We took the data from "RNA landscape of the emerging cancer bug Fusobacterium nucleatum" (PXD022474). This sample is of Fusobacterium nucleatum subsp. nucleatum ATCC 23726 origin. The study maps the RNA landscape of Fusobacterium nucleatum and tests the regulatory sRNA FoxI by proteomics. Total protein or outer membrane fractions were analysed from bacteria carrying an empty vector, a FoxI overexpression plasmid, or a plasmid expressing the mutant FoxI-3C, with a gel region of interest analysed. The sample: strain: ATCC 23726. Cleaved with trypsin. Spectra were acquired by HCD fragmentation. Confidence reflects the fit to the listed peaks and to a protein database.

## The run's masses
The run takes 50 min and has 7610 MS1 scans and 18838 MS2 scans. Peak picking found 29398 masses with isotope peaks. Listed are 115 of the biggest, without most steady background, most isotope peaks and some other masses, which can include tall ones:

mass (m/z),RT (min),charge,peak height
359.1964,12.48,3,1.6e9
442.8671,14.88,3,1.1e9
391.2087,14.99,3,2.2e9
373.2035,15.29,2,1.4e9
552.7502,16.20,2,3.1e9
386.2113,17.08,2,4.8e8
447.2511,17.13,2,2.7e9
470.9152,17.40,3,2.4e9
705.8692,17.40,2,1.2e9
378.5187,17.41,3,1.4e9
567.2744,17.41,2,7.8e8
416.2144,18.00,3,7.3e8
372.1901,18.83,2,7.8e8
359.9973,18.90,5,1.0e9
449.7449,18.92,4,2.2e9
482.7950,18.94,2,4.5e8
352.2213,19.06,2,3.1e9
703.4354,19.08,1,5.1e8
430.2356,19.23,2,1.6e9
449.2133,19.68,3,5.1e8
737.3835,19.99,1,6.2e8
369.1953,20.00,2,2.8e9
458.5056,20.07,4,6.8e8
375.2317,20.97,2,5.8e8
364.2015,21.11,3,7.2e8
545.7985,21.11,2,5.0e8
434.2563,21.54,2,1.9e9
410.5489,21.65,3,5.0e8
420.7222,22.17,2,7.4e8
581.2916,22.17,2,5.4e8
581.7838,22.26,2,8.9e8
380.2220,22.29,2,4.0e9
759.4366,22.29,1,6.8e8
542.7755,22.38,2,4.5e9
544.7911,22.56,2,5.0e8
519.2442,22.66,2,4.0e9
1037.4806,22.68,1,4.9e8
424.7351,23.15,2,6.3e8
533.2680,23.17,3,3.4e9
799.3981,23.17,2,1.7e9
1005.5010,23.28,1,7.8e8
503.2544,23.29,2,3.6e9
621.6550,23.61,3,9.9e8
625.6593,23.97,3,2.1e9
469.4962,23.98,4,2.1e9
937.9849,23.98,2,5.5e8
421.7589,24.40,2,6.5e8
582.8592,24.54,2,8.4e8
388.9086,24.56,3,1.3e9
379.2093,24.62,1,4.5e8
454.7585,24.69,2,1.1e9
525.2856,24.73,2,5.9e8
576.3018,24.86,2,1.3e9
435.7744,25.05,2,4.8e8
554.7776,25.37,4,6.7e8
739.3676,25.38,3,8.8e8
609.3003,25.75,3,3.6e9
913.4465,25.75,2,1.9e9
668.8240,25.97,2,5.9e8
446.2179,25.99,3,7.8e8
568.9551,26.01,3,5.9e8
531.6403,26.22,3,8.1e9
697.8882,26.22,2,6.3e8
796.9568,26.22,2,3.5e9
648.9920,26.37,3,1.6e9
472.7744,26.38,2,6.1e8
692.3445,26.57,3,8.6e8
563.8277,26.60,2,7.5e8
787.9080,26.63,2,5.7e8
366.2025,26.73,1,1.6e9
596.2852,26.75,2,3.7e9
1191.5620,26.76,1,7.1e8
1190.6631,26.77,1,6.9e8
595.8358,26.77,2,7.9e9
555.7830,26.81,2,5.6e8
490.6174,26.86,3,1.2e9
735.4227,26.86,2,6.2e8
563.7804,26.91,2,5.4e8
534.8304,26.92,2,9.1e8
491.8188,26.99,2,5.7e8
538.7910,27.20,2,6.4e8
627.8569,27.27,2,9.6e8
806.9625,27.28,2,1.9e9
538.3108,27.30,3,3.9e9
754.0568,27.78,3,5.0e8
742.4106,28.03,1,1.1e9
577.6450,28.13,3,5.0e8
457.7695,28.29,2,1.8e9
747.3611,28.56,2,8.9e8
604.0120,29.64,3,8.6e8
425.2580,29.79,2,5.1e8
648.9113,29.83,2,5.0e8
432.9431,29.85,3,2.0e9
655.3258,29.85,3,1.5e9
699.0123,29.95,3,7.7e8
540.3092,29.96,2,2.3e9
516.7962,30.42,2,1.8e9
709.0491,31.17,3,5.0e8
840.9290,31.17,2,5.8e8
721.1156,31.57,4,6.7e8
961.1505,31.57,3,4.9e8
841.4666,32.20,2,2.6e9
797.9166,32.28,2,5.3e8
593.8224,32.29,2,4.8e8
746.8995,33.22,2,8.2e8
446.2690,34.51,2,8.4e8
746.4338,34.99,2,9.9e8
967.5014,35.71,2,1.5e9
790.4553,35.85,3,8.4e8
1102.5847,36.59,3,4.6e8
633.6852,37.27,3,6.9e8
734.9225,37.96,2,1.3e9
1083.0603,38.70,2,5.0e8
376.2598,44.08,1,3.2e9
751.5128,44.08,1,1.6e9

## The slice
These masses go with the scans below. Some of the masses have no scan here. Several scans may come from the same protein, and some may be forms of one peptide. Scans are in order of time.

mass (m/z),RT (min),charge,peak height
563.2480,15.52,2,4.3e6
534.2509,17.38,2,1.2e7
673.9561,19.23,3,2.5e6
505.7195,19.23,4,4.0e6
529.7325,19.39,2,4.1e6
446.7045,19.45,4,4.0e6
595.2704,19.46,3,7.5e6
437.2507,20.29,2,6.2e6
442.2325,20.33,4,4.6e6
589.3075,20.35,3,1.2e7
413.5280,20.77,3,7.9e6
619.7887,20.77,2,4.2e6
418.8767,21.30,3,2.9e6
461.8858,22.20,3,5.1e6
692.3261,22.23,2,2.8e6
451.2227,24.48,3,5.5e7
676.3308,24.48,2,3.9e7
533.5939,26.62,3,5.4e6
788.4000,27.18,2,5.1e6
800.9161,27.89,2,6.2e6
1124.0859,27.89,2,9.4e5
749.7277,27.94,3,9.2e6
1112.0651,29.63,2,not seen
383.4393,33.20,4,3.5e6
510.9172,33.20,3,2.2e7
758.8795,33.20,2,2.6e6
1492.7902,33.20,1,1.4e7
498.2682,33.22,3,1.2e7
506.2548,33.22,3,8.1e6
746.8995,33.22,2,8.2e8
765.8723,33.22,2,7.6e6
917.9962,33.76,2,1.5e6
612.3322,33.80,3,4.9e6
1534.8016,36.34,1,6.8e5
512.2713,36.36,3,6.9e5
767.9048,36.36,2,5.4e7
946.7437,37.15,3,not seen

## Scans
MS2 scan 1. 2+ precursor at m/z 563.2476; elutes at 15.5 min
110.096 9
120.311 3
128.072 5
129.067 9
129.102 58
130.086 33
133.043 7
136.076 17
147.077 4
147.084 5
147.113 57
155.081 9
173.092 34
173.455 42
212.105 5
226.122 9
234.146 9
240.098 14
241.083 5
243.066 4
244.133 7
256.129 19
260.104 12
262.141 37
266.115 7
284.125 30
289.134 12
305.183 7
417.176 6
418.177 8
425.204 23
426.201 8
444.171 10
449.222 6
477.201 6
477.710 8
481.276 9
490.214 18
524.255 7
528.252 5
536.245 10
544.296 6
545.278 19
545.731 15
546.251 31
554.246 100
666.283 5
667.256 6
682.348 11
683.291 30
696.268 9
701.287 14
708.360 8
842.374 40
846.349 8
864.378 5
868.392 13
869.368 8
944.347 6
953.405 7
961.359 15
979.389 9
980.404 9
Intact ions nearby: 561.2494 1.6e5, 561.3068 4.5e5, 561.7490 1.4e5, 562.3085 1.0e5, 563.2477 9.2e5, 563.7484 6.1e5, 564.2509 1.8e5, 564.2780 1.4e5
First choice: (+26)-EQC(cam)KEYDK [90%]
Fragment annotation: y1 147.113 | y2 262.141 | y3 425.204 | y4 554.246 | y5 682.348 | y6 842.374 | b2 284.125 | b5 701.287 | b7 979.389 | y1-H2O 129.102 | y1-NH3 130.086 | y2-H2O 244.133 | y4-H2O 536.245 | y7-NH3 953.405 | y7-NH3 2+ 477.201 | b2-H2O 266.115 | b5-H2O 683.291 | b6-H2O 846.349 | b7-H2O 961.359 | a1 128.072 | a2 256.129 | C(cam)K internal 289.134 | C(cam)KE internal 418.177 | immonium C(cam) 133.043 | immonium Y 136.076

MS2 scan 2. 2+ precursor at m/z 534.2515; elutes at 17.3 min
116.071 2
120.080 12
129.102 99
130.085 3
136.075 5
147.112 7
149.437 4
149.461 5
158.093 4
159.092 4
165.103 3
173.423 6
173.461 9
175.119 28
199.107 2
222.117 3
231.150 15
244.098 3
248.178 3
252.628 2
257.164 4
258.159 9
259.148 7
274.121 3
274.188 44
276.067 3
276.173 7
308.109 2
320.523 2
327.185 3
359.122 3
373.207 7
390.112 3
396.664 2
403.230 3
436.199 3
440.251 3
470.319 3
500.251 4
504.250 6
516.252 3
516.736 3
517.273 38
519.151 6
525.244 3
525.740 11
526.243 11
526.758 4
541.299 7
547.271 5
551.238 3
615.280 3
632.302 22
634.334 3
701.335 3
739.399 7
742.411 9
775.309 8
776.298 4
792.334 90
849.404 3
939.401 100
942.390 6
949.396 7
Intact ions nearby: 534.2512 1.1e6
First choice: KFC(cam)DNEVR [99%]
Fragment annotation: y1 175.119 | y2 274.188 | y3 403.230 | y4 517.273 | y5 632.302 | y6 792.334 | y6 2+ 396.664 | y7 939.401 | b2 276.173 | b3 436.199 | b4 551.238 | y1-NH3 158.093 | y2-NH3 257.164 | y4-NH3 500.251 | y5-NH3 615.280 | y6-NH3 775.309 | b2-H2O 258.159 | b2-NH3 259.148 | b6-H2O 776.298 | a2 248.178 | parent-H2O 2+ 525.244 | parent-NH3 2+ 525.740 | C(cam)D internal 276.067 | FC(cam) internal 308.109 | DNE internal 359.122 | C(cam)DNE internal 519.151 | immonium F 120.080 | parent-NH3 2+ isotope 526.243

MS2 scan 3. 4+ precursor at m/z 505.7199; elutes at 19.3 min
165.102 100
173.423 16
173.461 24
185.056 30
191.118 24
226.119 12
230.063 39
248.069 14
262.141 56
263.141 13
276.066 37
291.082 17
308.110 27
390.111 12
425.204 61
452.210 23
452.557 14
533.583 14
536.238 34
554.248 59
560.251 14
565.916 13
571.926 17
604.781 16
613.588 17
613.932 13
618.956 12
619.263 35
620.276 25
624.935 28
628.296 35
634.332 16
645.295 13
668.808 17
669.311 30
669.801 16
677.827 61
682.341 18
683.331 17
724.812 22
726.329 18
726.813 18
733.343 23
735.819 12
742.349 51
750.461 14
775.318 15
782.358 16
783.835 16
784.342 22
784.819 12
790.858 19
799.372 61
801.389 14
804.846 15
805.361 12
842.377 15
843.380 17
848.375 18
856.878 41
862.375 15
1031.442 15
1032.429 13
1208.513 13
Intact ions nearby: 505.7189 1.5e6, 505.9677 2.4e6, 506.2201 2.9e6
Compared with scan 1, the neutral mass is about 894.37 Da heavier. Recurring here: that scan's y2, y3, y4, y5 and y6.
First choice: FC(cam)DNEVREQC(cam)KEYDK [99%]
Fragment annotation: y2 262.141 | y3 425.204 | y4 554.248 | y5 682.341 | y6 842.377 | y9 2+ 628.296 | y10 2+ 677.827 | y11 2+ 742.349 | y12 2+ 799.372 | y13 2+ 856.878 | y14 3+ 624.935 | b2 308.110 | y4-H2O 536.238 | y10-NH3 2+ 669.311 | y11-H2O 2+ 733.343 | y12-NH3 2+ 790.858 | y13-NH3 2+ 848.375 | b8-H2O 1032.429 | b11-H2O 2+ 724.812 | C(cam)D-CO internal 248.069 | C(cam)D internal 276.066 | C(cam)DN internal 390.111

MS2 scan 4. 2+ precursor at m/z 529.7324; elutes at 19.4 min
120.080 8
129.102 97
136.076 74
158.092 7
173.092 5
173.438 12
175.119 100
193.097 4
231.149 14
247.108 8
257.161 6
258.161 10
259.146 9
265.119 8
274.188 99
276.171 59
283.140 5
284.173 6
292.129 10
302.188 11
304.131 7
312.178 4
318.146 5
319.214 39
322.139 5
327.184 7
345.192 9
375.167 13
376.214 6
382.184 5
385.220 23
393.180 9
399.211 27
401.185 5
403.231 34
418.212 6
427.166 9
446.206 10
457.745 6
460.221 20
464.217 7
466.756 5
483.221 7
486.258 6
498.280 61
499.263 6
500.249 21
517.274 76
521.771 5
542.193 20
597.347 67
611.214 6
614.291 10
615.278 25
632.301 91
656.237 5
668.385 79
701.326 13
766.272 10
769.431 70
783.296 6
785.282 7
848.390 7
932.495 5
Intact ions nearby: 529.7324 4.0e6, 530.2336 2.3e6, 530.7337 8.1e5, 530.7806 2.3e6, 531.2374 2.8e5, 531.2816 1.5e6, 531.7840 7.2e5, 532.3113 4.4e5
Relative to scan 2, this peptide measures about 9.04 Da lighter. The peaks in common include scan 2's b2, y1, y2, y3, y4 and y5. Shifted by that mass: scan 2's b3 to 427.166, b4 to 542.193, y6 to 783.296.
First choice: KFC(triox)DNEVR [90%]
Fragment annotation: y1 175.119 | y2 274.188 | y3 403.231 | y4 517.274 | y5 632.301 | y6 783.296 | b2 276.171 | b3 427.166 | b4 542.193 | b5 656.237 | b6 785.282 | y1-NH3 158.092 | y2-NH3 257.161 | y3-H2O 385.220 | y4-H2O 499.263 | y4-NH3 500.249 | y5-H2O 614.291 | y5-NH3 615.278 | y6-NH3 766.272 | b2-H2O 258.161 | b2-NH3 259.146 | immonium F 120.080

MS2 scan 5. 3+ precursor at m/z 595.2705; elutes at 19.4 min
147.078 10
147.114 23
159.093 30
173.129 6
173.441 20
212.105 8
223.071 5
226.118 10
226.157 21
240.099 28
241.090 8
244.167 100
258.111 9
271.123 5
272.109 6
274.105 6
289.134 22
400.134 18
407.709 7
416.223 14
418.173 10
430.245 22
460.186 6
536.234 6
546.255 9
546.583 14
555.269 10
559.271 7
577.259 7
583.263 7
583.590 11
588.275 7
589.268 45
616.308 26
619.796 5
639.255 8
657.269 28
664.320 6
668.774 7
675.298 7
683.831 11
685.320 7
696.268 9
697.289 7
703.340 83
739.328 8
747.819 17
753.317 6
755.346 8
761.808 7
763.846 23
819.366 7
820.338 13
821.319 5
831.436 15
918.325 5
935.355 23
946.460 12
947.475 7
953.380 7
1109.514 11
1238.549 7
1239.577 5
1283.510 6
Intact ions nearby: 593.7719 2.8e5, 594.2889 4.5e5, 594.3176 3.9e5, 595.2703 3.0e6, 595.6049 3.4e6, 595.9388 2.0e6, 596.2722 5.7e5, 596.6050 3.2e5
First choice: EQC(cam)KEYDKSGEWPK [99%]
Fragment annotation: y1 147.114 | y2 244.167 | y3 430.245 | y5 616.308 | y6 703.340 | y7 831.436 | y7 2+ 416.223 | y8 946.460 | y9 1109.514 | y9 2+ 555.269 | y10 1238.549 | y10 2+ 619.796 | y11 2+ 683.831 | y12 2+ 763.846 | b2 258.111 | b7 953.380 | y6-H2O 685.320 | y7-NH3 2+ 407.709 | y9-H2O 2+ 546.255 | y12-NH3 2+ 755.346 | y13-NH3 2+ 819.366 | b2-H2O 240.099 | b3-H2O 400.134 | b5-H2O 657.269 | b6-H2O 820.338 | b6-NH3 821.319 | b7-H2O 935.355 | b11-H2O 2+ 668.774 | b12-H2O 2+ 761.808 | parent-H2O 3+ 589.268 | SGE internal 274.105 | C(cam)K internal 289.134 | C(cam)KE internal 418.173 | SGEW internal 460.186 | KEYD internal 536.234 | immonium W 159.093

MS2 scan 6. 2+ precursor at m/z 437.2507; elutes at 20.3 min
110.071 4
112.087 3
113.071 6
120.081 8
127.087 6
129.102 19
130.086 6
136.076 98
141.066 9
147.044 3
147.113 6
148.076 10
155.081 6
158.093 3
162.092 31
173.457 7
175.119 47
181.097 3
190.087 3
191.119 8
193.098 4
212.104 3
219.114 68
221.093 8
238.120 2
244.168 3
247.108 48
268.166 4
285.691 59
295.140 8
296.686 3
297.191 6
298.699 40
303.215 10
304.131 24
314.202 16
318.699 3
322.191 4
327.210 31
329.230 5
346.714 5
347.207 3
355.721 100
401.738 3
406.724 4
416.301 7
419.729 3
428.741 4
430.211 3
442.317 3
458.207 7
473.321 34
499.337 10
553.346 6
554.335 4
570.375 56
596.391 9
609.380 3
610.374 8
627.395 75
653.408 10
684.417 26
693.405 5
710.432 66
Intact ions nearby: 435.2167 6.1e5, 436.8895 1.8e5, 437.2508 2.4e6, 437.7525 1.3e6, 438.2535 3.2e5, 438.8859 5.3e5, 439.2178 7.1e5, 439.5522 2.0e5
First choice: (+26)-YGGPGLKR [30%]
Fragment annotation: y1 175.119 | y2 303.215 | y3 416.301 | y4 473.321 | y5 570.375 | y5 2+ 285.691 | y6 627.395 | y6 2+ 314.202 | y7 684.417 | b1 190.087 | b2 247.108 | b3 304.131 | b5 458.207 | y1-NH3 158.093 | y5-NH3 553.346 | y6-NH3 610.374 | a1 162.092 | a2 219.114 | a5 430.211 | parent-NH3 2+ 428.741 | GP-CO internal 127.087 | GP internal 155.081 | GGP internal 212.104 | PGL internal 268.166 | immonium R-NH3 112.087 | immonium Y 136.076

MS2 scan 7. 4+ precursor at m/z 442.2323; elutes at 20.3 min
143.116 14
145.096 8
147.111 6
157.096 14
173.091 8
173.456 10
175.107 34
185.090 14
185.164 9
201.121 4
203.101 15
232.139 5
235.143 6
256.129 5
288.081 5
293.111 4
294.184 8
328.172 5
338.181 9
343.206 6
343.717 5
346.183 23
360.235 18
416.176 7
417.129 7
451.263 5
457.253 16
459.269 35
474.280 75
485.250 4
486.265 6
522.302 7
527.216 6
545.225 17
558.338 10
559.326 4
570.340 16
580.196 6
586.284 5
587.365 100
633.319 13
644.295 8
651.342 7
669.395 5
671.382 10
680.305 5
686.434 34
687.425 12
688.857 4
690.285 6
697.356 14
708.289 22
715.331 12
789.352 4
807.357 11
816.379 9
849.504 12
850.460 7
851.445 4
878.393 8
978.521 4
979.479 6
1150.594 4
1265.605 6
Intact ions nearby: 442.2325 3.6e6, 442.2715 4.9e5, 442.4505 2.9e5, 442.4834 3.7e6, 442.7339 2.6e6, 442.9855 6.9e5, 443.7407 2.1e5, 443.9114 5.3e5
First choice: TTAVKDGDEYVLNGRK [99%]
Fragment annotation: y1 147.111 | y3 360.235 | y4 474.280 | y5 587.365 | y5 2+ 294.184 | y6 686.434 | y6 2+ 343.717 | y7 849.504 | y8 978.521 | y10 1150.594 | y11 1265.605 | y11 2+ 633.319 | y12 2+ 697.356 | b2 203.101 | y3-NH3 343.206 | y4-NH3 457.253 | y5-NH3 570.340 | y6-NH3 669.395 | y12-NH3 2+ 688.857 | b2-H2O 185.090 | b3-H2O 256.129 | b7-H2O 2+ 328.172 | a2 175.107 | TA-CO internal 145.096 | TA internal 173.091 | DGD internal 288.081 | EY internal 293.111 | KDGD internal 416.176

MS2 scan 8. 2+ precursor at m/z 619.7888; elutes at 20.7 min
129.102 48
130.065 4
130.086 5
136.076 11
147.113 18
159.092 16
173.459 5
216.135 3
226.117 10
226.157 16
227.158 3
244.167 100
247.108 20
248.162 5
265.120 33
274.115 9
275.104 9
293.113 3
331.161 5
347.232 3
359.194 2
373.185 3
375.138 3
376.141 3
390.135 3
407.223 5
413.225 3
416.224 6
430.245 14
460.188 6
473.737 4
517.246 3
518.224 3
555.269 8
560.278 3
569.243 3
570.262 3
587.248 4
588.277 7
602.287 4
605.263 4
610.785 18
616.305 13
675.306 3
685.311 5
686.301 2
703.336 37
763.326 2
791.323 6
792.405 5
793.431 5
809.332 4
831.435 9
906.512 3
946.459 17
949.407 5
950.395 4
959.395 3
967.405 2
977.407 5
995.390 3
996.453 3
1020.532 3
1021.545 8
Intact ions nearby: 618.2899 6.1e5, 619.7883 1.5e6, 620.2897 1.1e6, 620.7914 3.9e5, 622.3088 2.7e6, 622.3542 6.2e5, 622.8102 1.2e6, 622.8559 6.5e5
Compared with scan 5, the neutral mass is about 545.23 Da lighter. The peaks in common include that scan's y2, y3, y5, y6, y7, y7 2+, y8 and y9 2+.
First choice: EYDKSGEWPK [99%]
Fragment annotation: y1 147.113 | y2 244.167 | y3 430.245 | y5 616.305 | y6 703.336 | y7 831.435 | y7 2+ 416.224 | y8 946.459 | y8 2+ 473.737 | y9 2+ 555.269 | b2 293.113 | b7 809.332 | y1-H2O 129.102 | y1-NH3 130.086 | y2-H2O 226.157 | y3-NH3 413.225 | y6-NH3 686.301 | y7-H2O 2+ 407.223 | b2-H2O 275.104 | b3-H2O 390.135 | b4-H2O 518.224 | b5-H2O 605.263 | b7-H2O 791.323 | b8-H2O 977.407 | a2 265.120 | parent-H2O 2+ 610.785 | KS internal 216.135 | DKS internal 331.161 | immonium Y 136.076 | immonium W 159.092

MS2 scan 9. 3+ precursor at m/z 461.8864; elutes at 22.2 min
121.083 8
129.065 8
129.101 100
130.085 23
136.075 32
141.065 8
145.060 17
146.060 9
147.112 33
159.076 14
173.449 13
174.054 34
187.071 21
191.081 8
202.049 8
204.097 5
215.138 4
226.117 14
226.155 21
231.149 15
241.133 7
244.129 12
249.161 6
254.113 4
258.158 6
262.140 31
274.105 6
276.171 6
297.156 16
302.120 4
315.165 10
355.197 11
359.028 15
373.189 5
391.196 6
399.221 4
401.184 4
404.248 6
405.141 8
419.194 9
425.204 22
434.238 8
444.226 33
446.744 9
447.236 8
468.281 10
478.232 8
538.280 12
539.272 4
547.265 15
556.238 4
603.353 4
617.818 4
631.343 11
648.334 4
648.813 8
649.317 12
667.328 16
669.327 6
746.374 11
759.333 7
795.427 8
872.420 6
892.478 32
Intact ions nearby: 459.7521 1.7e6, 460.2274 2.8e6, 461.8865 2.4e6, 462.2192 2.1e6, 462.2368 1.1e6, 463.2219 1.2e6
First choice: SGEW(diox)PKEIYDK [90%]
Fragment annotation: y1 147.112 | y2 262.140 | y3 425.204 | y4 538.280 | y5 667.328 | y6 795.427 | y7 892.478 | y7 2+ 446.744 | y10 2+ 648.813 | b2 145.060 | b3 274.105 | y1-H2O 129.101 | y1-NH3 130.085 | y2-H2O 244.129 | y3-H2O 2+ 204.097 | y5-H2O 649.317 | y8-NH3 2+ 547.265 | PKE internal 355.197 | GEW(diox) internal 405.141 | W(diox)PK internal 444.226 | PKEI internal 468.281 | PKEIY internal 631.343 | PKEIYD internal 746.374 | immonium Y 136.075

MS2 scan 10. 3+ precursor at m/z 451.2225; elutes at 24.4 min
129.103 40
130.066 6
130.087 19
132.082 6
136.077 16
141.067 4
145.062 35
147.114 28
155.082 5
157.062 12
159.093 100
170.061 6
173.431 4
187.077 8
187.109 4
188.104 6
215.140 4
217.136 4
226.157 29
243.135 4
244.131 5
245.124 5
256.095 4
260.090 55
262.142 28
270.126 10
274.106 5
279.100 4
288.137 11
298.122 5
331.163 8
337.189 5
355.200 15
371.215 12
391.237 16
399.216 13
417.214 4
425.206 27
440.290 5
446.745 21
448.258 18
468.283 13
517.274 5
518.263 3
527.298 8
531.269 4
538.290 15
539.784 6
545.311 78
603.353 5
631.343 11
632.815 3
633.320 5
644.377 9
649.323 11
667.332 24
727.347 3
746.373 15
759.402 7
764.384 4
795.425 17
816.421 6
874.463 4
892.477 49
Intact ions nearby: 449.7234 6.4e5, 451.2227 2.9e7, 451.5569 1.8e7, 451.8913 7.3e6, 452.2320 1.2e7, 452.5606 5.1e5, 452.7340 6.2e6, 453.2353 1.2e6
Relative to scan 9, this peptide measures about 31.99 Da lighter. Recurring here: scan 9's y1, y2, y3, y4, y5, y6, y7 and y7 2+. Shifted by that mass, divided by the ion's charge: scan 9's y10 2+ to 632.815.
First choice: SGEWPKEIYDK [99%]
Fragment annotation: y1 147.114 | y2 262.142 | y3 425.206 | y4 538.290 | y5 667.332 | y6 795.425 | y7 892.477 | y7 2+ 446.745 | y8 2+ 539.784 | y10 2+ 632.815 | b2 145.062 | b3 274.106 | y1-H2O 129.103 | y1-NH3 130.087 | y2-H2O 244.131 | y5-H2O 649.323 | y7-H2O 874.463 | y8-NH3 2+ 531.269 | b3-H2O 256.095 | EI-CO internal 215.140 | PK internal 226.157 | EI internal 243.135 | YD internal 279.100 | PKE-H2O internal 337.189 | PKE internal 355.200 | PKEI internal 468.283 | PKEIYD internal 746.373 | immonium Y 136.077 | immonium W 159.093 | y10 2+ isotope 633.320

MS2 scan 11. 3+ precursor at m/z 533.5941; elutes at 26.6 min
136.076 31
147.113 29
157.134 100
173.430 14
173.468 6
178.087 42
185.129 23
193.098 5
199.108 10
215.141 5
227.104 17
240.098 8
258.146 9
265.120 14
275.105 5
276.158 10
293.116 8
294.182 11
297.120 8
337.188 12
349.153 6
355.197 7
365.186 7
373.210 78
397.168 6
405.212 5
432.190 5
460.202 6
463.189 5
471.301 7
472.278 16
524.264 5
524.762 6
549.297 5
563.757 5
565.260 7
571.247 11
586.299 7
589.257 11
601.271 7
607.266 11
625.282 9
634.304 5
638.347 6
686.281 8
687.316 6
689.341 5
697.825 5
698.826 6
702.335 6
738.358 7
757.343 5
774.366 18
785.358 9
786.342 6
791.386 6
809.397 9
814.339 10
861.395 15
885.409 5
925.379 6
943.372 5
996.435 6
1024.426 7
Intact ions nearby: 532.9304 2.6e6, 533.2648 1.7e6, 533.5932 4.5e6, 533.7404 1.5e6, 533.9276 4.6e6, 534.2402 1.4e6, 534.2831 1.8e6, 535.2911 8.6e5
First choice: AIEQGYQALEVPEK, carrying an aluminium ion in place of three protons (+23.958 Da) at an undetermined site [90%]
Fragment annotation: y1 147.113 | y2 276.158 | y3 373.210 | y4 472.278 | y5 625.282 | y6 738.358 | y7 809.397 | b2 185.129 | b8 861.395 | y2-H2O 258.146 | y3-H2O 355.197 | y5-H2O 607.266 | y7-H2O 791.386 | y11-H2O 2+ 634.304 | y12-H2O 2+ 698.826 | a2 157.134 | PE-CO internal 199.108 | PE internal 227.104 | QGY internal 349.153 | immonium Y 136.076

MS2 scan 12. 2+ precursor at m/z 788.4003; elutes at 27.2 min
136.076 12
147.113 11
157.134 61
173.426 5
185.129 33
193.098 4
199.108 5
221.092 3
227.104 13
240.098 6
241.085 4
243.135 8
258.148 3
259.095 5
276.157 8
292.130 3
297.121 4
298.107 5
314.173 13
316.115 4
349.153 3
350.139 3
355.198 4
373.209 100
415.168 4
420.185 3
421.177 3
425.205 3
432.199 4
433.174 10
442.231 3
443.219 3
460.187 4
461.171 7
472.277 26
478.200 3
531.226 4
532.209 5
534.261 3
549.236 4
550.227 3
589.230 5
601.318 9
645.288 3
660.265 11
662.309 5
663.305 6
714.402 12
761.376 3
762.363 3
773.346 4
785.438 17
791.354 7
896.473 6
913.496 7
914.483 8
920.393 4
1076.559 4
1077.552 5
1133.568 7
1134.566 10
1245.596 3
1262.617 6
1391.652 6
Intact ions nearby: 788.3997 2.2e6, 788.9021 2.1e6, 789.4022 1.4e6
Against scan 11, this peptide measures about 22.97 Da lighter. Shared peaks include scan 11's b2, y1, y2, y3 and y4.
First choice: AIEQGYQ(deam)ALEVPEK [90%]; else AIEQ(deam)GYQALEVPEK [5%]
The site of the modification is ambiguous.
Fragment annotation for the first candidate: y1 147.113 | y2 276.157 | y3 373.209 | y4 472.277 | y5 601.318 | y6 714.402 | y7 785.438 | y8 914.483 | y9 1077.552 | y10 1134.566 | y11 1262.617 | y12 1391.652 | b2 185.129 | b3 314.173 | b4 442.231 | b6 662.309 | b7 791.354 | y2-H2O 258.148 | y3-H2O 355.198 | y8-H2O 896.473 | y11-NH3 1245.596 | b4-NH3 425.205 | b6-NH3 645.288 | b7-H2O 773.346 | a2 157.134 | GY-CO internal 193.098 | PE-CO internal 199.108 | GY internal 221.092 | PE internal 227.104 | IE internal 243.135 | QGY internal 349.153 | immonium Y 136.076

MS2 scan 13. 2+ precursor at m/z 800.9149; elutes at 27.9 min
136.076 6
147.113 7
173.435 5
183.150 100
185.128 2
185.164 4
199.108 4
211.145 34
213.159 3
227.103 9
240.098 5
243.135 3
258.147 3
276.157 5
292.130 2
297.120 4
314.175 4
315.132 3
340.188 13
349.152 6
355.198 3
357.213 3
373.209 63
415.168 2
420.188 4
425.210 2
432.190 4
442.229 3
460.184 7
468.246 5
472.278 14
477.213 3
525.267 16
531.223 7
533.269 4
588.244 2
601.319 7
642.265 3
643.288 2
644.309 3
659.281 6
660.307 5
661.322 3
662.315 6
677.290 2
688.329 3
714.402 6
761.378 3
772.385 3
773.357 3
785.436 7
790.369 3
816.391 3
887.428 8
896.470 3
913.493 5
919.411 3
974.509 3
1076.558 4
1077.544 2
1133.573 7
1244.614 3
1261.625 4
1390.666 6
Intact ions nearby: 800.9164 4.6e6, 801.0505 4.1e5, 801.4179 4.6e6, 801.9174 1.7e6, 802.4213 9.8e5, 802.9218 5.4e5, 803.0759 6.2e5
Against scan 11, this peptide measures about 2.05 Da heavier. Shared peaks include that scan's y1, y2, y3 and y4.
First choice: (+26)-AIEQGYQALEVPEK [90%]
Fragment annotation: y1 147.113 | y2 276.157 | y3 373.209 | y4 472.278 | y5 601.319 | y6 714.402 | y7 785.436 | y8 913.493 | y9 1076.558 | y10 1133.573 | y11 1261.625 | y12 1390.666 | b2 211.145 | b3 340.188 | b4 468.246 | b5 525.267 | b6 688.329 | b7 816.391 | b8 887.428 | y2-H2O 258.147 | y3-H2O 355.198 | y8-NH3 896.470 | y11-NH3 1244.614 | a2 183.150 | AL internal 185.128 | PE-CO internal 199.108 | PE internal 227.103 | IE internal 243.135 | YQ internal 292.130 | EQG-H2O internal 297.120 | EQG internal 315.132 | QGY internal 349.152 | GYQA internal 420.188 | QALE internal 442.229 | QGYQ internal 477.213 | immonium Y 136.076

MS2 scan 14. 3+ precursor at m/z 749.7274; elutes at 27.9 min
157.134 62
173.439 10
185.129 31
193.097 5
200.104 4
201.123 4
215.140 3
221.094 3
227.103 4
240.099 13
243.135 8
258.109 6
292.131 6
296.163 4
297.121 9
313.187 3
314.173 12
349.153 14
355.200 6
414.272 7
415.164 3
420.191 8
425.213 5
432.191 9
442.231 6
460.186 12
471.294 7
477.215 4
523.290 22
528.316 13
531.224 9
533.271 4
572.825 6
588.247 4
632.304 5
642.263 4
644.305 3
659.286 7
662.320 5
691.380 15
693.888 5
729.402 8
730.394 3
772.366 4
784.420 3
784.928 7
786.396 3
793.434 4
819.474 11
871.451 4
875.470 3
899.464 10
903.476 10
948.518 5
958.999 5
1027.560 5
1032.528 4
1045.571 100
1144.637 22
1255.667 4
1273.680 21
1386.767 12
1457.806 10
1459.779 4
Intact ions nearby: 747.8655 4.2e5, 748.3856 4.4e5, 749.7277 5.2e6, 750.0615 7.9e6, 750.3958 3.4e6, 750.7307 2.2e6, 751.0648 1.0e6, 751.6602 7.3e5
Compared with scan 11, this peptide measures about 648.40 Da heavier. Shared peaks include scan 11's b2. Moved by the same mass: that scan's y5 to 1273.680 (y12 here), y6 to 1386.767 (y13 here), y7 to 1457.806 (y14 here).
First choice: AIEQGYQALEVPEKYGGPGLK [99%]
Fragment annotation: y4 414.272 | y5 471.294 | y6 528.316 | y7 691.380 | y8 819.474 | y9 948.518 | y10 1045.571 | y10 2+ 523.290 | y11 1144.637 | y11 2+ 572.825 | y12 1273.680 | y13 1386.767 | y13 2+ 693.888 | y14 1457.806 | y14 2+ 729.402 | y15 2+ 793.434 | y17 2+ 903.476 | b2 185.129 | b3 314.173 | b4 442.231 | b6 662.320 | y10-H2O 1027.560 | y12-H2O 1255.667 | y15-NH3 2+ 784.928 | y18-NH3 2+ 958.999 | b3-H2O 296.163 | b6-H2O 644.305 | b7-H2O 772.366 | a2 157.134 | GY-CO internal 193.097 | QA internal 200.104 | IE-CO internal 215.140 | GY internal 221.094 | PE internal 227.103 | EQ-H2O internal 240.099 | IE internal 243.135 | EQ internal 258.109 | YQ internal 292.131 | QAL internal 313.187 | QGY internal 349.153 | PEK internal 355.200 | GYQA internal 420.191 | PEKYGG internal 632.304

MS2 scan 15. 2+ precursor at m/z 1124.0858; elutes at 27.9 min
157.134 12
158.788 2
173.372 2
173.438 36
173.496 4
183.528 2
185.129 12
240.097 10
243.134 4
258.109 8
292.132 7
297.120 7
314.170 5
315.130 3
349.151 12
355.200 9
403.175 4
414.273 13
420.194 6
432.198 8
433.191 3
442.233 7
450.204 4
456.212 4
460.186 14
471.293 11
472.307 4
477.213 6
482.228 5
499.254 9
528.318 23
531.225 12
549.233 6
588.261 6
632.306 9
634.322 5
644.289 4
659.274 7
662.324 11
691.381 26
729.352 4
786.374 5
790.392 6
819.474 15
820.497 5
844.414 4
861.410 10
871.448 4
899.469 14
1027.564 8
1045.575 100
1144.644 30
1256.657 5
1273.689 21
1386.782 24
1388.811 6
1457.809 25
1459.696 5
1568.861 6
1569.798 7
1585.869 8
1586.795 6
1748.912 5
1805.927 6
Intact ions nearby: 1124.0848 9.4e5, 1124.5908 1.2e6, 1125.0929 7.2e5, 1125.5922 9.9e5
The same neutral mass as scan 14, at another charge and at about the same time. Recurring here: scan 14's y6, y7, y8, y10, y11, y12, y13 and y14.
First choice: AIEQGYQALEVPEKYGGPGLK [99%]
Fragment annotation: y4 414.273 | y5 471.293 | y6 528.318 | y7 691.381 | y8 819.474 | y10 1045.575 | y11 1144.644 | y12 1273.689 | y13 1386.782 | y14 1457.809 | y15 1585.869 | y16 1748.912 | y17 1805.927 | b2 185.129 | b3 314.170 | b4 442.233 | b5 499.254 | b6 662.324 | b8 861.410 | y10-H2O 1027.564 | y12-NH3 1256.657 | y15-NH3 1568.861 | b5-NH3 482.228 | a2 157.134 | a6 634.322 | EQ-H2O internal 240.097 | IE internal 243.134 | EQ internal 258.109 | YQ internal 292.132 | EQG-H2O internal 297.120 | EQG internal 315.130 | QGY internal 349.151 | PEK internal 355.200 | GYQA internal 420.194 | QGYQ internal 477.213 | PEKYGG internal 632.306

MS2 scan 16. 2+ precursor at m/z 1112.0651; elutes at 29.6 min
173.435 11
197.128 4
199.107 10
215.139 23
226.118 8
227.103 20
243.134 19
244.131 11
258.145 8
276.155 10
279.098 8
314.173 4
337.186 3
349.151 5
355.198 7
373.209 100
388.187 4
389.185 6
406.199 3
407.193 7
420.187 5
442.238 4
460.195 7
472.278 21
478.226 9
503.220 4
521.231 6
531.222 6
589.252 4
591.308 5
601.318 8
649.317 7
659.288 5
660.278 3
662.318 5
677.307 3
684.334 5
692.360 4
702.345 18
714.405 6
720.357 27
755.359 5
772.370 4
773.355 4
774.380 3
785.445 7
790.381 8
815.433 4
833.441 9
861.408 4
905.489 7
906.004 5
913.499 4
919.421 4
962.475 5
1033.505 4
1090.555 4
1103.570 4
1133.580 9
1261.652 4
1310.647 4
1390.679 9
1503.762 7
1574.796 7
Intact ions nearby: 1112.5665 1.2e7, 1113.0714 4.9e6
Against scan 13, the neutral mass is about 622.30 Da heavier. Recurring here: that scan's y4, y5, y6, y7, y8, y10, y11 and y12. Moved by the same mass: scan 13's b2 to 833.441 (b7 here), b3 to 962.475 (b8 here), b4 to 1090.555 (b9 here), b6 to 1310.647 (b11 here).
First choice: EIYDKAIEQGYQALEVPEK [99%]
Fragment annotation: y2 276.155 | y3 373.209 | y4 472.278 | y5 601.318 | y6 714.405 | y7 785.445 | y8 913.499 | y10 1133.580 | y11 1261.652 | y12 1390.679 | y13 1503.762 | y14 1574.796 | b2 243.134 | b3 406.199 | b4 521.231 | b5 649.317 | b6 720.357 | b7 833.441 | b8 962.475 | b9 1090.555 | b11 1310.647 | b13 2+ 755.359 | y2-H2O 258.145 | y3-H2O 355.198 | b3-H2O 388.187 | b4-H2O 503.220 | b6-H2O 702.345 | b7-H2O 815.433 | a2 215.139 | a6 692.360 | parent-NH3 2+ 1103.570 | VP internal 197.128 | PE-CO internal 199.107 | PE internal 227.103 | DK internal 244.131 | YD internal 279.098 | AIE internal 314.173 | QGY internal 349.151 | YDK internal 407.193 | GYQA internal 420.187

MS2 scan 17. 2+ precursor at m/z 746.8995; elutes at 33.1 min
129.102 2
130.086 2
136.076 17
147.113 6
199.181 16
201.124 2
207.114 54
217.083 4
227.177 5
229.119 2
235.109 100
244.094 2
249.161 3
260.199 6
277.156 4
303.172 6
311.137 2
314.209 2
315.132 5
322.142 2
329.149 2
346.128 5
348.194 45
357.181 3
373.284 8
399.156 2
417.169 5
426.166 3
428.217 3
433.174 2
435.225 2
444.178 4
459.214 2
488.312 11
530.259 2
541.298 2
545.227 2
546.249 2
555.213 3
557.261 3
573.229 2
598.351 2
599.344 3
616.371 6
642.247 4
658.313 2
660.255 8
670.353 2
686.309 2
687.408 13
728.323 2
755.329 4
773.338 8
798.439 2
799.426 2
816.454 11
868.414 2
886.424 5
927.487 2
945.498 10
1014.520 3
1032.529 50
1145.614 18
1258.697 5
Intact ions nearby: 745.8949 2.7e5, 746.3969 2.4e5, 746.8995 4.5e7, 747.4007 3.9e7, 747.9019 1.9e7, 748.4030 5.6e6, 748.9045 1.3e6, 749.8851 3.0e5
First choice: AYLISEEAQDLLK [99%]
Fragment annotation: y1 147.113 | y2 260.199 | y3 373.284 | y4 488.312 | y5 616.371 | y6 687.408 | y7 816.454 | y8 945.498 | y9 1032.529 | y10 1145.614 | y11 1258.697 | b2 235.109 | b3 348.194 | y1-H2O 129.102 | y1-NH3 130.086 | y5-NH3 599.344 | y7-H2O 798.439 | y7-NH3 799.426 | y8-H2O 927.487 | y9-H2O 1014.520 | a2 207.114 | LI-CO internal 199.181 | IS internal 201.124 | SE internal 217.083 | LI internal 227.177 | DL internal 229.119 | QD internal 244.094 | YL-CO internal 249.161 | YL internal 277.156 | EAQ-H2O internal 311.137 | LIS internal 314.209 | AQD internal 315.132 | EAQ internal 329.149 | SEE internal 346.128 | QDL internal 357.181 | AQDL internal 428.217 | EAQD internal 444.178 | ISEE internal 459.214 | immonium Y 136.076

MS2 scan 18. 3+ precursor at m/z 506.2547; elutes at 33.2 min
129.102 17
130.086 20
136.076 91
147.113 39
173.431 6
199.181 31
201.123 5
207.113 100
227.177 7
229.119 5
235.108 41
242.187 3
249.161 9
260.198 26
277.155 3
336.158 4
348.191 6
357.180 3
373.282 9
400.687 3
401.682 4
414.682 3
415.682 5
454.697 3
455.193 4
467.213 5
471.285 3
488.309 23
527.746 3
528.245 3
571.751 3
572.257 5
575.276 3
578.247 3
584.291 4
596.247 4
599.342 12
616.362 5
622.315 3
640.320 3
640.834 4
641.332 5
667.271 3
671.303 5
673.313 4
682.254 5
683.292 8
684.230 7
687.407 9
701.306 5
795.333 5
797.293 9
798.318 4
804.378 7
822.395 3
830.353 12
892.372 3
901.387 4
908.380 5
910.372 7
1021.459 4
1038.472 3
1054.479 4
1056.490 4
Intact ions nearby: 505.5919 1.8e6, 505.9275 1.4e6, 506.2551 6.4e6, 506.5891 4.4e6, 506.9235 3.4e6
Relative to scan 17, this peptide measures about 23.96 Da heavier. Recurring here: that scan's b2, b3, y1, y2, y3, y4, y5 and y6. Shifted by that mass: that scan's y9 to 1056.490.
First choice: AYLISEEAQDLLK plus an aluminium ion in place of three protons (+23.958 Da), site not determined [90%]
Fragment annotation: y1 147.113 | y2 260.198 | y3 373.282 | y4 488.309 | y5 616.362 | y6 687.407 | y9 1056.490 | b2 235.108 | b3 348.191 | b6 701.306 | b7 830.353 | b8 901.387 | y1-H2O 129.102 | y1-NH3 130.086 | y2-H2O 242.187 | y4-NH3 471.285 | y5-NH3 599.342 | y9-H2O 1038.472 | b6-H2O 683.292 | a2 207.113 | a6 673.313 | LI-CO internal 199.181 | IS internal 201.123 | LI internal 227.177 | DL internal 229.119 | YL-CO internal 249.161 | YL internal 277.155 | QDL internal 357.180 | LISE(al) internal 467.213 | immonium Y 136.076

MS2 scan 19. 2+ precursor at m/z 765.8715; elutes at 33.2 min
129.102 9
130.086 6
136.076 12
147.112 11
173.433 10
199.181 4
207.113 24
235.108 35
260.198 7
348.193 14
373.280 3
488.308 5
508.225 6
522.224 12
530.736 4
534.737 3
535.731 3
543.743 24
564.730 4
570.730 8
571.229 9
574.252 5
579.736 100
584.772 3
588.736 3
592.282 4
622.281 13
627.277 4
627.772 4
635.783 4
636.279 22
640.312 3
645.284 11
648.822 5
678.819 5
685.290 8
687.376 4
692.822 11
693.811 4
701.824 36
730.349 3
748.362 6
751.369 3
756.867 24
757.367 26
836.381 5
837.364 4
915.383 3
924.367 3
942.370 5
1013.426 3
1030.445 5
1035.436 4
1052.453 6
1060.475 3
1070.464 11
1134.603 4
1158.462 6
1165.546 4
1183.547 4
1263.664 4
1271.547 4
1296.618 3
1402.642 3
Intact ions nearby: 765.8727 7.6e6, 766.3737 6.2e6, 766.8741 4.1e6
Compared with scan 17, this peptide measures about 37.94 Da heavier. The peaks in common include scan 17's b2, b3, y1, y2, y3 and y4. Moved by the same mass: scan 17's y9 to 1070.464, y10 to 1183.547, y11 to 1296.618.
First choice: AYLISEEAQDLLK + a calcium ion in place of two protons (+37.947 Da) (site open) [90%]
Fragment annotation: y1 147.112 | y2 260.198 | y3 373.280 | y4 488.308 | y9 1070.464 | y9 2+ 535.731 | y10 1183.547 | y10 2+ 592.282 | y11 1296.618 | y11 2+ 648.822 | y12 2+ 730.349 | b2 235.108 | b3 348.193 | b8 915.383 | b10 1158.462 | b11 1271.547 | y1-H2O 129.102 | y1-NH3 130.086 | y9-H2O 1052.453 | y10-H2O 1165.546 | y11-NH3 2+ 640.312 | a2 207.113 | parent-H2O 2+ 756.867 | parent-NH3 2+ 757.367 | immonium Y 136.076

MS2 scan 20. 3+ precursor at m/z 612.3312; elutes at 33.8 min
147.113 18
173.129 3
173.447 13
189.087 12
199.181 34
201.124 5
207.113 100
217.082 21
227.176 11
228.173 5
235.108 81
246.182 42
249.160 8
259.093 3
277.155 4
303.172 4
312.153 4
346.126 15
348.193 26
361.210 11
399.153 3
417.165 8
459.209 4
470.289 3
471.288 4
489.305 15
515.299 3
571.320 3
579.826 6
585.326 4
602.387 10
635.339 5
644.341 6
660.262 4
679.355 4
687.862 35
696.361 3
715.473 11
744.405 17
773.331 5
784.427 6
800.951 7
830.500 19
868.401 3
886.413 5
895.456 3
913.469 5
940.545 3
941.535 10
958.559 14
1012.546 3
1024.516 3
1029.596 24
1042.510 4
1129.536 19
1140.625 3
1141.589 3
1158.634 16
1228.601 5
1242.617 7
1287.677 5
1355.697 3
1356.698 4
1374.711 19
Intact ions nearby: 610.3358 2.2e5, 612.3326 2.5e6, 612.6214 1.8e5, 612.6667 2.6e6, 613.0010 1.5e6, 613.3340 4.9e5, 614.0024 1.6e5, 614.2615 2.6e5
Against scan 17, the neutral mass is about 342.19 Da heavier. Shared peaks include scan 17's b2, b3 and y1. Moved by the same mass: scan 17's y2 to 602.387 (y5 here), y3 to 715.473 (y6 here), y4 to 830.500 (y7 here), y5 to 958.559 (y8 here), y6 to 1029.596 (y9 here).
First choice: AYLISEEAQDLLKDVK [99%]
Fragment annotation: y1 147.113 | y2 246.182 | y3 361.210 | y4 489.305 | y5 602.387 | y6 715.473 | y7 830.500 | y8 958.559 | y9 1029.596 | y9 2+ 515.299 | y10 1158.634 | y10 2+ 579.826 | y11 1287.677 | y11 2+ 644.341 | y12 1374.711 | y12 2+ 687.862 | y13 2+ 744.405 | y14 2+ 800.951 | b2 235.108 | b3 348.193 | y2-H2O 228.173 | y4-H2O 471.288 | y8-H2O 940.545 | y8-NH3 941.535 | y10-H2O 1140.625 | y11-H2O 2+ 635.339 | y12-H2O 1356.698 | y12-NH3 2+ 679.355 | a2 207.113 | IS-CO internal 173.129 | SE-CO internal 189.087 | LI-CO internal 199.181 | IS internal 201.124 | SE internal 217.082 | LI internal 227.176 | YL-CO internal 249.160 | EE internal 259.093 | YL internal 277.155 | SEE internal 346.126 | SEEA internal 417.165 | ISEE internal 459.209

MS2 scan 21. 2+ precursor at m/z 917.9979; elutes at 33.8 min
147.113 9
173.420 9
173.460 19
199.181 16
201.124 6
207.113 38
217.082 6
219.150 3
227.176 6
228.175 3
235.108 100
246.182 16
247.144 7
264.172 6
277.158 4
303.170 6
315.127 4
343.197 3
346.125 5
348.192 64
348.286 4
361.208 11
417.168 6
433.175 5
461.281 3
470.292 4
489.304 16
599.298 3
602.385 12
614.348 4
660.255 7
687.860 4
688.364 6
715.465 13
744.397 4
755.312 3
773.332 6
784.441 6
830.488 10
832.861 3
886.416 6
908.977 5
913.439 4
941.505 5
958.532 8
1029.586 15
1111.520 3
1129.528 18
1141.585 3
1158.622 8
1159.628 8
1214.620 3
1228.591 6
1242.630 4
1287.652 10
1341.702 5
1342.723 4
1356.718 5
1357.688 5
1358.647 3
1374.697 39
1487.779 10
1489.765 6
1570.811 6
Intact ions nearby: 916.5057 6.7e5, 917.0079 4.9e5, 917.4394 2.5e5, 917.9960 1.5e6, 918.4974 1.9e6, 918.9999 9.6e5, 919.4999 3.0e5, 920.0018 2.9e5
The same neutral mass as scan 20, at another charge and at about the same time. The peaks in common include scan 20's y5, y6, y7, y9, y10, y12, y12 2+ and y13 2+.
First choice: AYLISEEAQDLLKDVK [99%]
Fragment annotation: y1 147.113 | y2 246.182 | y3 361.208 | y4 489.304 | y5 602.385 | y6 715.465 | y7 830.488 | y9 1029.586 | y10 1158.622 | y12 1374.697 | y12 2+ 687.860 | y13 1487.779 | y13 2+ 744.397 | b2 235.108 | b3 348.192 | b4 461.281 | y3-H2O 343.197 | y12-H2O 1356.718 | y12-NH3 1357.688 | a2 207.113 | parent-H2O 2+ 908.977 | LI-CO internal 199.181 | IS internal 201.124 | SE internal 217.082 | LI internal 227.176 | AQD internal 315.127 | SEE internal 346.125 | y12 2+ isotope 688.364 | y10 isotope 1159.628

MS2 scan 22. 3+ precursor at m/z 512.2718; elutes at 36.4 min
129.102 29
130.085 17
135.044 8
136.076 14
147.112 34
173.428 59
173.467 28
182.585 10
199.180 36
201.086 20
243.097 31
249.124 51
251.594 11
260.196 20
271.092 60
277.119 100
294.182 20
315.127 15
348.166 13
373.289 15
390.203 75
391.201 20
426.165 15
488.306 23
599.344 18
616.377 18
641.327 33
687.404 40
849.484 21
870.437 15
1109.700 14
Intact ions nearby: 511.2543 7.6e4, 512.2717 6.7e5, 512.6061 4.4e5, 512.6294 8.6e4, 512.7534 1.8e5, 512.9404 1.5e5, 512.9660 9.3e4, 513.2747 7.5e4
Relative to scan 17, the neutral mass is about 42.01 Da heavier. The peaks in common include that scan's y1, y2, y4, y5 and y6. Moved by the same mass: scan 17's b2 to 277.119, b3 to 390.203.
First choice: (ac)-AYLISEEAQDLLK [99%]
Fragment annotation: y1 147.112 | y2 260.196 | y4 488.306 | y5 616.377 | y6 687.404 | b2 277.119 | b3 390.203 | y1-H2O 129.102 | y1-NH3 130.085 | y5-NH3 599.344 | a2 249.124 | EA internal 201.086 | AQD internal 315.127 | immonium Y 136.076

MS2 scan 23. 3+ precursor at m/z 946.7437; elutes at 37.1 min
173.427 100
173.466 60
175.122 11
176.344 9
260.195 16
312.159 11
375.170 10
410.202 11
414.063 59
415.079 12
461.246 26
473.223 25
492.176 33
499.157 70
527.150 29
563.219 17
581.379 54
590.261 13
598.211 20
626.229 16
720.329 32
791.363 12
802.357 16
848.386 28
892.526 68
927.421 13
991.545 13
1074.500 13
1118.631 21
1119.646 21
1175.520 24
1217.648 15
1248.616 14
First choice: M(ox)C(triox)DLVLDGGFGAFC(cam)LTEPGAGSDASAGR [40%]
Fragment annotation: y1 175.122 | y5 461.246 | y8 720.329 | y9 791.363 | y10 848.386 | y11 2+ 473.223 | y13 1175.520 | b3 414.063 | b4 527.150 | y11-H2O 927.421 | a4 499.157 | C(cam)LT internal 375.170

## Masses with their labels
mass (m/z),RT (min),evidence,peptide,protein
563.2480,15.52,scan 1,(+26)-EQC(cam)KEYDK,acdA
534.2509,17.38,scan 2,KFC(cam)DNEVR,acdA
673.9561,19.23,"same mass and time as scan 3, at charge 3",FC(cam)DNEVREQC(cam)KEYDK,acdA
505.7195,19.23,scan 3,FC(cam)DNEVREQC(cam)KEYDK,acdA
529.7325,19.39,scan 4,KFC(triox)DNEVR,acdA
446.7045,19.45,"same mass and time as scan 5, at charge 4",EQC(cam)KEYDKSGEWPK,acdA
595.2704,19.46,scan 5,EQC(cam)KEYDKSGEWPK,acdA
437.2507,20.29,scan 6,(+26)-YGGPGLKR (only a guess),"acdA, if the peptide is right"
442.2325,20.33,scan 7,TTAVKDGDEYVLNGRK,acdA
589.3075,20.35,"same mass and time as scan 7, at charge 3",TTAVKDGDEYVLNGRK,acdA
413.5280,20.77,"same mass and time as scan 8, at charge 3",EYDKSGEWPK,acdA
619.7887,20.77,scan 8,EYDKSGEWPK,acdA
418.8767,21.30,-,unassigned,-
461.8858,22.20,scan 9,SGEW(diox)PKEIYDK,acdA
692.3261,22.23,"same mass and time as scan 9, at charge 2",SGEW(diox)PKEIYDK,acdA
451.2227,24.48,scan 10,SGEWPKEIYDK,acdA
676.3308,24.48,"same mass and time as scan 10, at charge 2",SGEWPKEIYDK,acdA
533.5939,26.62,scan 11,"AIEQGYQALEVPEK and an aluminium ion in place of three protons (+23.958 Da), position not fixed by the fragments",acdA
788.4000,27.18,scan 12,AIEQGYQ(deam)ALEVPEK (site uncertain),acdA
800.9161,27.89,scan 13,(+26)-AIEQGYQALEVPEK,acdA
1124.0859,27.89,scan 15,AIEQGYQALEVPEKYGGPGLK,acdA
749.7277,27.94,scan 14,AIEQGYQALEVPEKYGGPGLK,acdA
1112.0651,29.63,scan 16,EIYDKAIEQGYQALEVPEK,acdA
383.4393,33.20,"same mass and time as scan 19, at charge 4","AYLISEEAQDLLK plus a calcium ion in place of two protons (+37.947 Da), site not determined",acdA
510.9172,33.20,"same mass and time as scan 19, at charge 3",AYLISEEAQDLLK with a calcium ion in place of two protons (+37.947 Da) (unlocalised),acdA
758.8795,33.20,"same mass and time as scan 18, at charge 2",AYLISEEAQDLLK + an aluminium ion in place of three protons (+23.958 Da) (site open),acdA
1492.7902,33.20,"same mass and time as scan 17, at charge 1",AYLISEEAQDLLK,acdA
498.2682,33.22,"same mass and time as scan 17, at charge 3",AYLISEEAQDLLK,acdA
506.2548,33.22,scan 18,"AYLISEEAQDLLK and an aluminium ion in place of three protons (+23.958 Da), position not fixed by the fragments",acdA
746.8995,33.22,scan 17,AYLISEEAQDLLK,acdA
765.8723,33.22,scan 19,AYLISEEAQDLLK + a calcium ion in place of two protons (+37.947 Da) (site open),acdA
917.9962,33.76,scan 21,AYLISEEAQDLLKDVK,acdA
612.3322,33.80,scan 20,AYLISEEAQDLLKDVK,acdA
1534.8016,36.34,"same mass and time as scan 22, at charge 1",(ac)-AYLISEEAQDLLK,acdA
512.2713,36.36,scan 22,(ac)-AYLISEEAQDLLK,acdA
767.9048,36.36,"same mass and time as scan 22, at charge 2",(ac)-AYLISEEAQDLLK,acdA
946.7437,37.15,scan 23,M(ox)C(triox)DLVLDGGFGAFC(cam)LTEPGAGSDASAGR (only a guess),"acdA, if the peptide is right"

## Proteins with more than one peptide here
- Scans 1, 2, 3, 4, 5, 7, 8, 9, 10, 11, 12, 13, 14, 15, 16, 17, 18, 19, 20, 21 and 22: 12 peptides of Acyl-CoA dehydrogenase, C-terminal domain protein (acdA, D5REL3). These scans cover residues 2-65 and 137-152 of its 378 residues. Scans 6 and 23 may belong here too.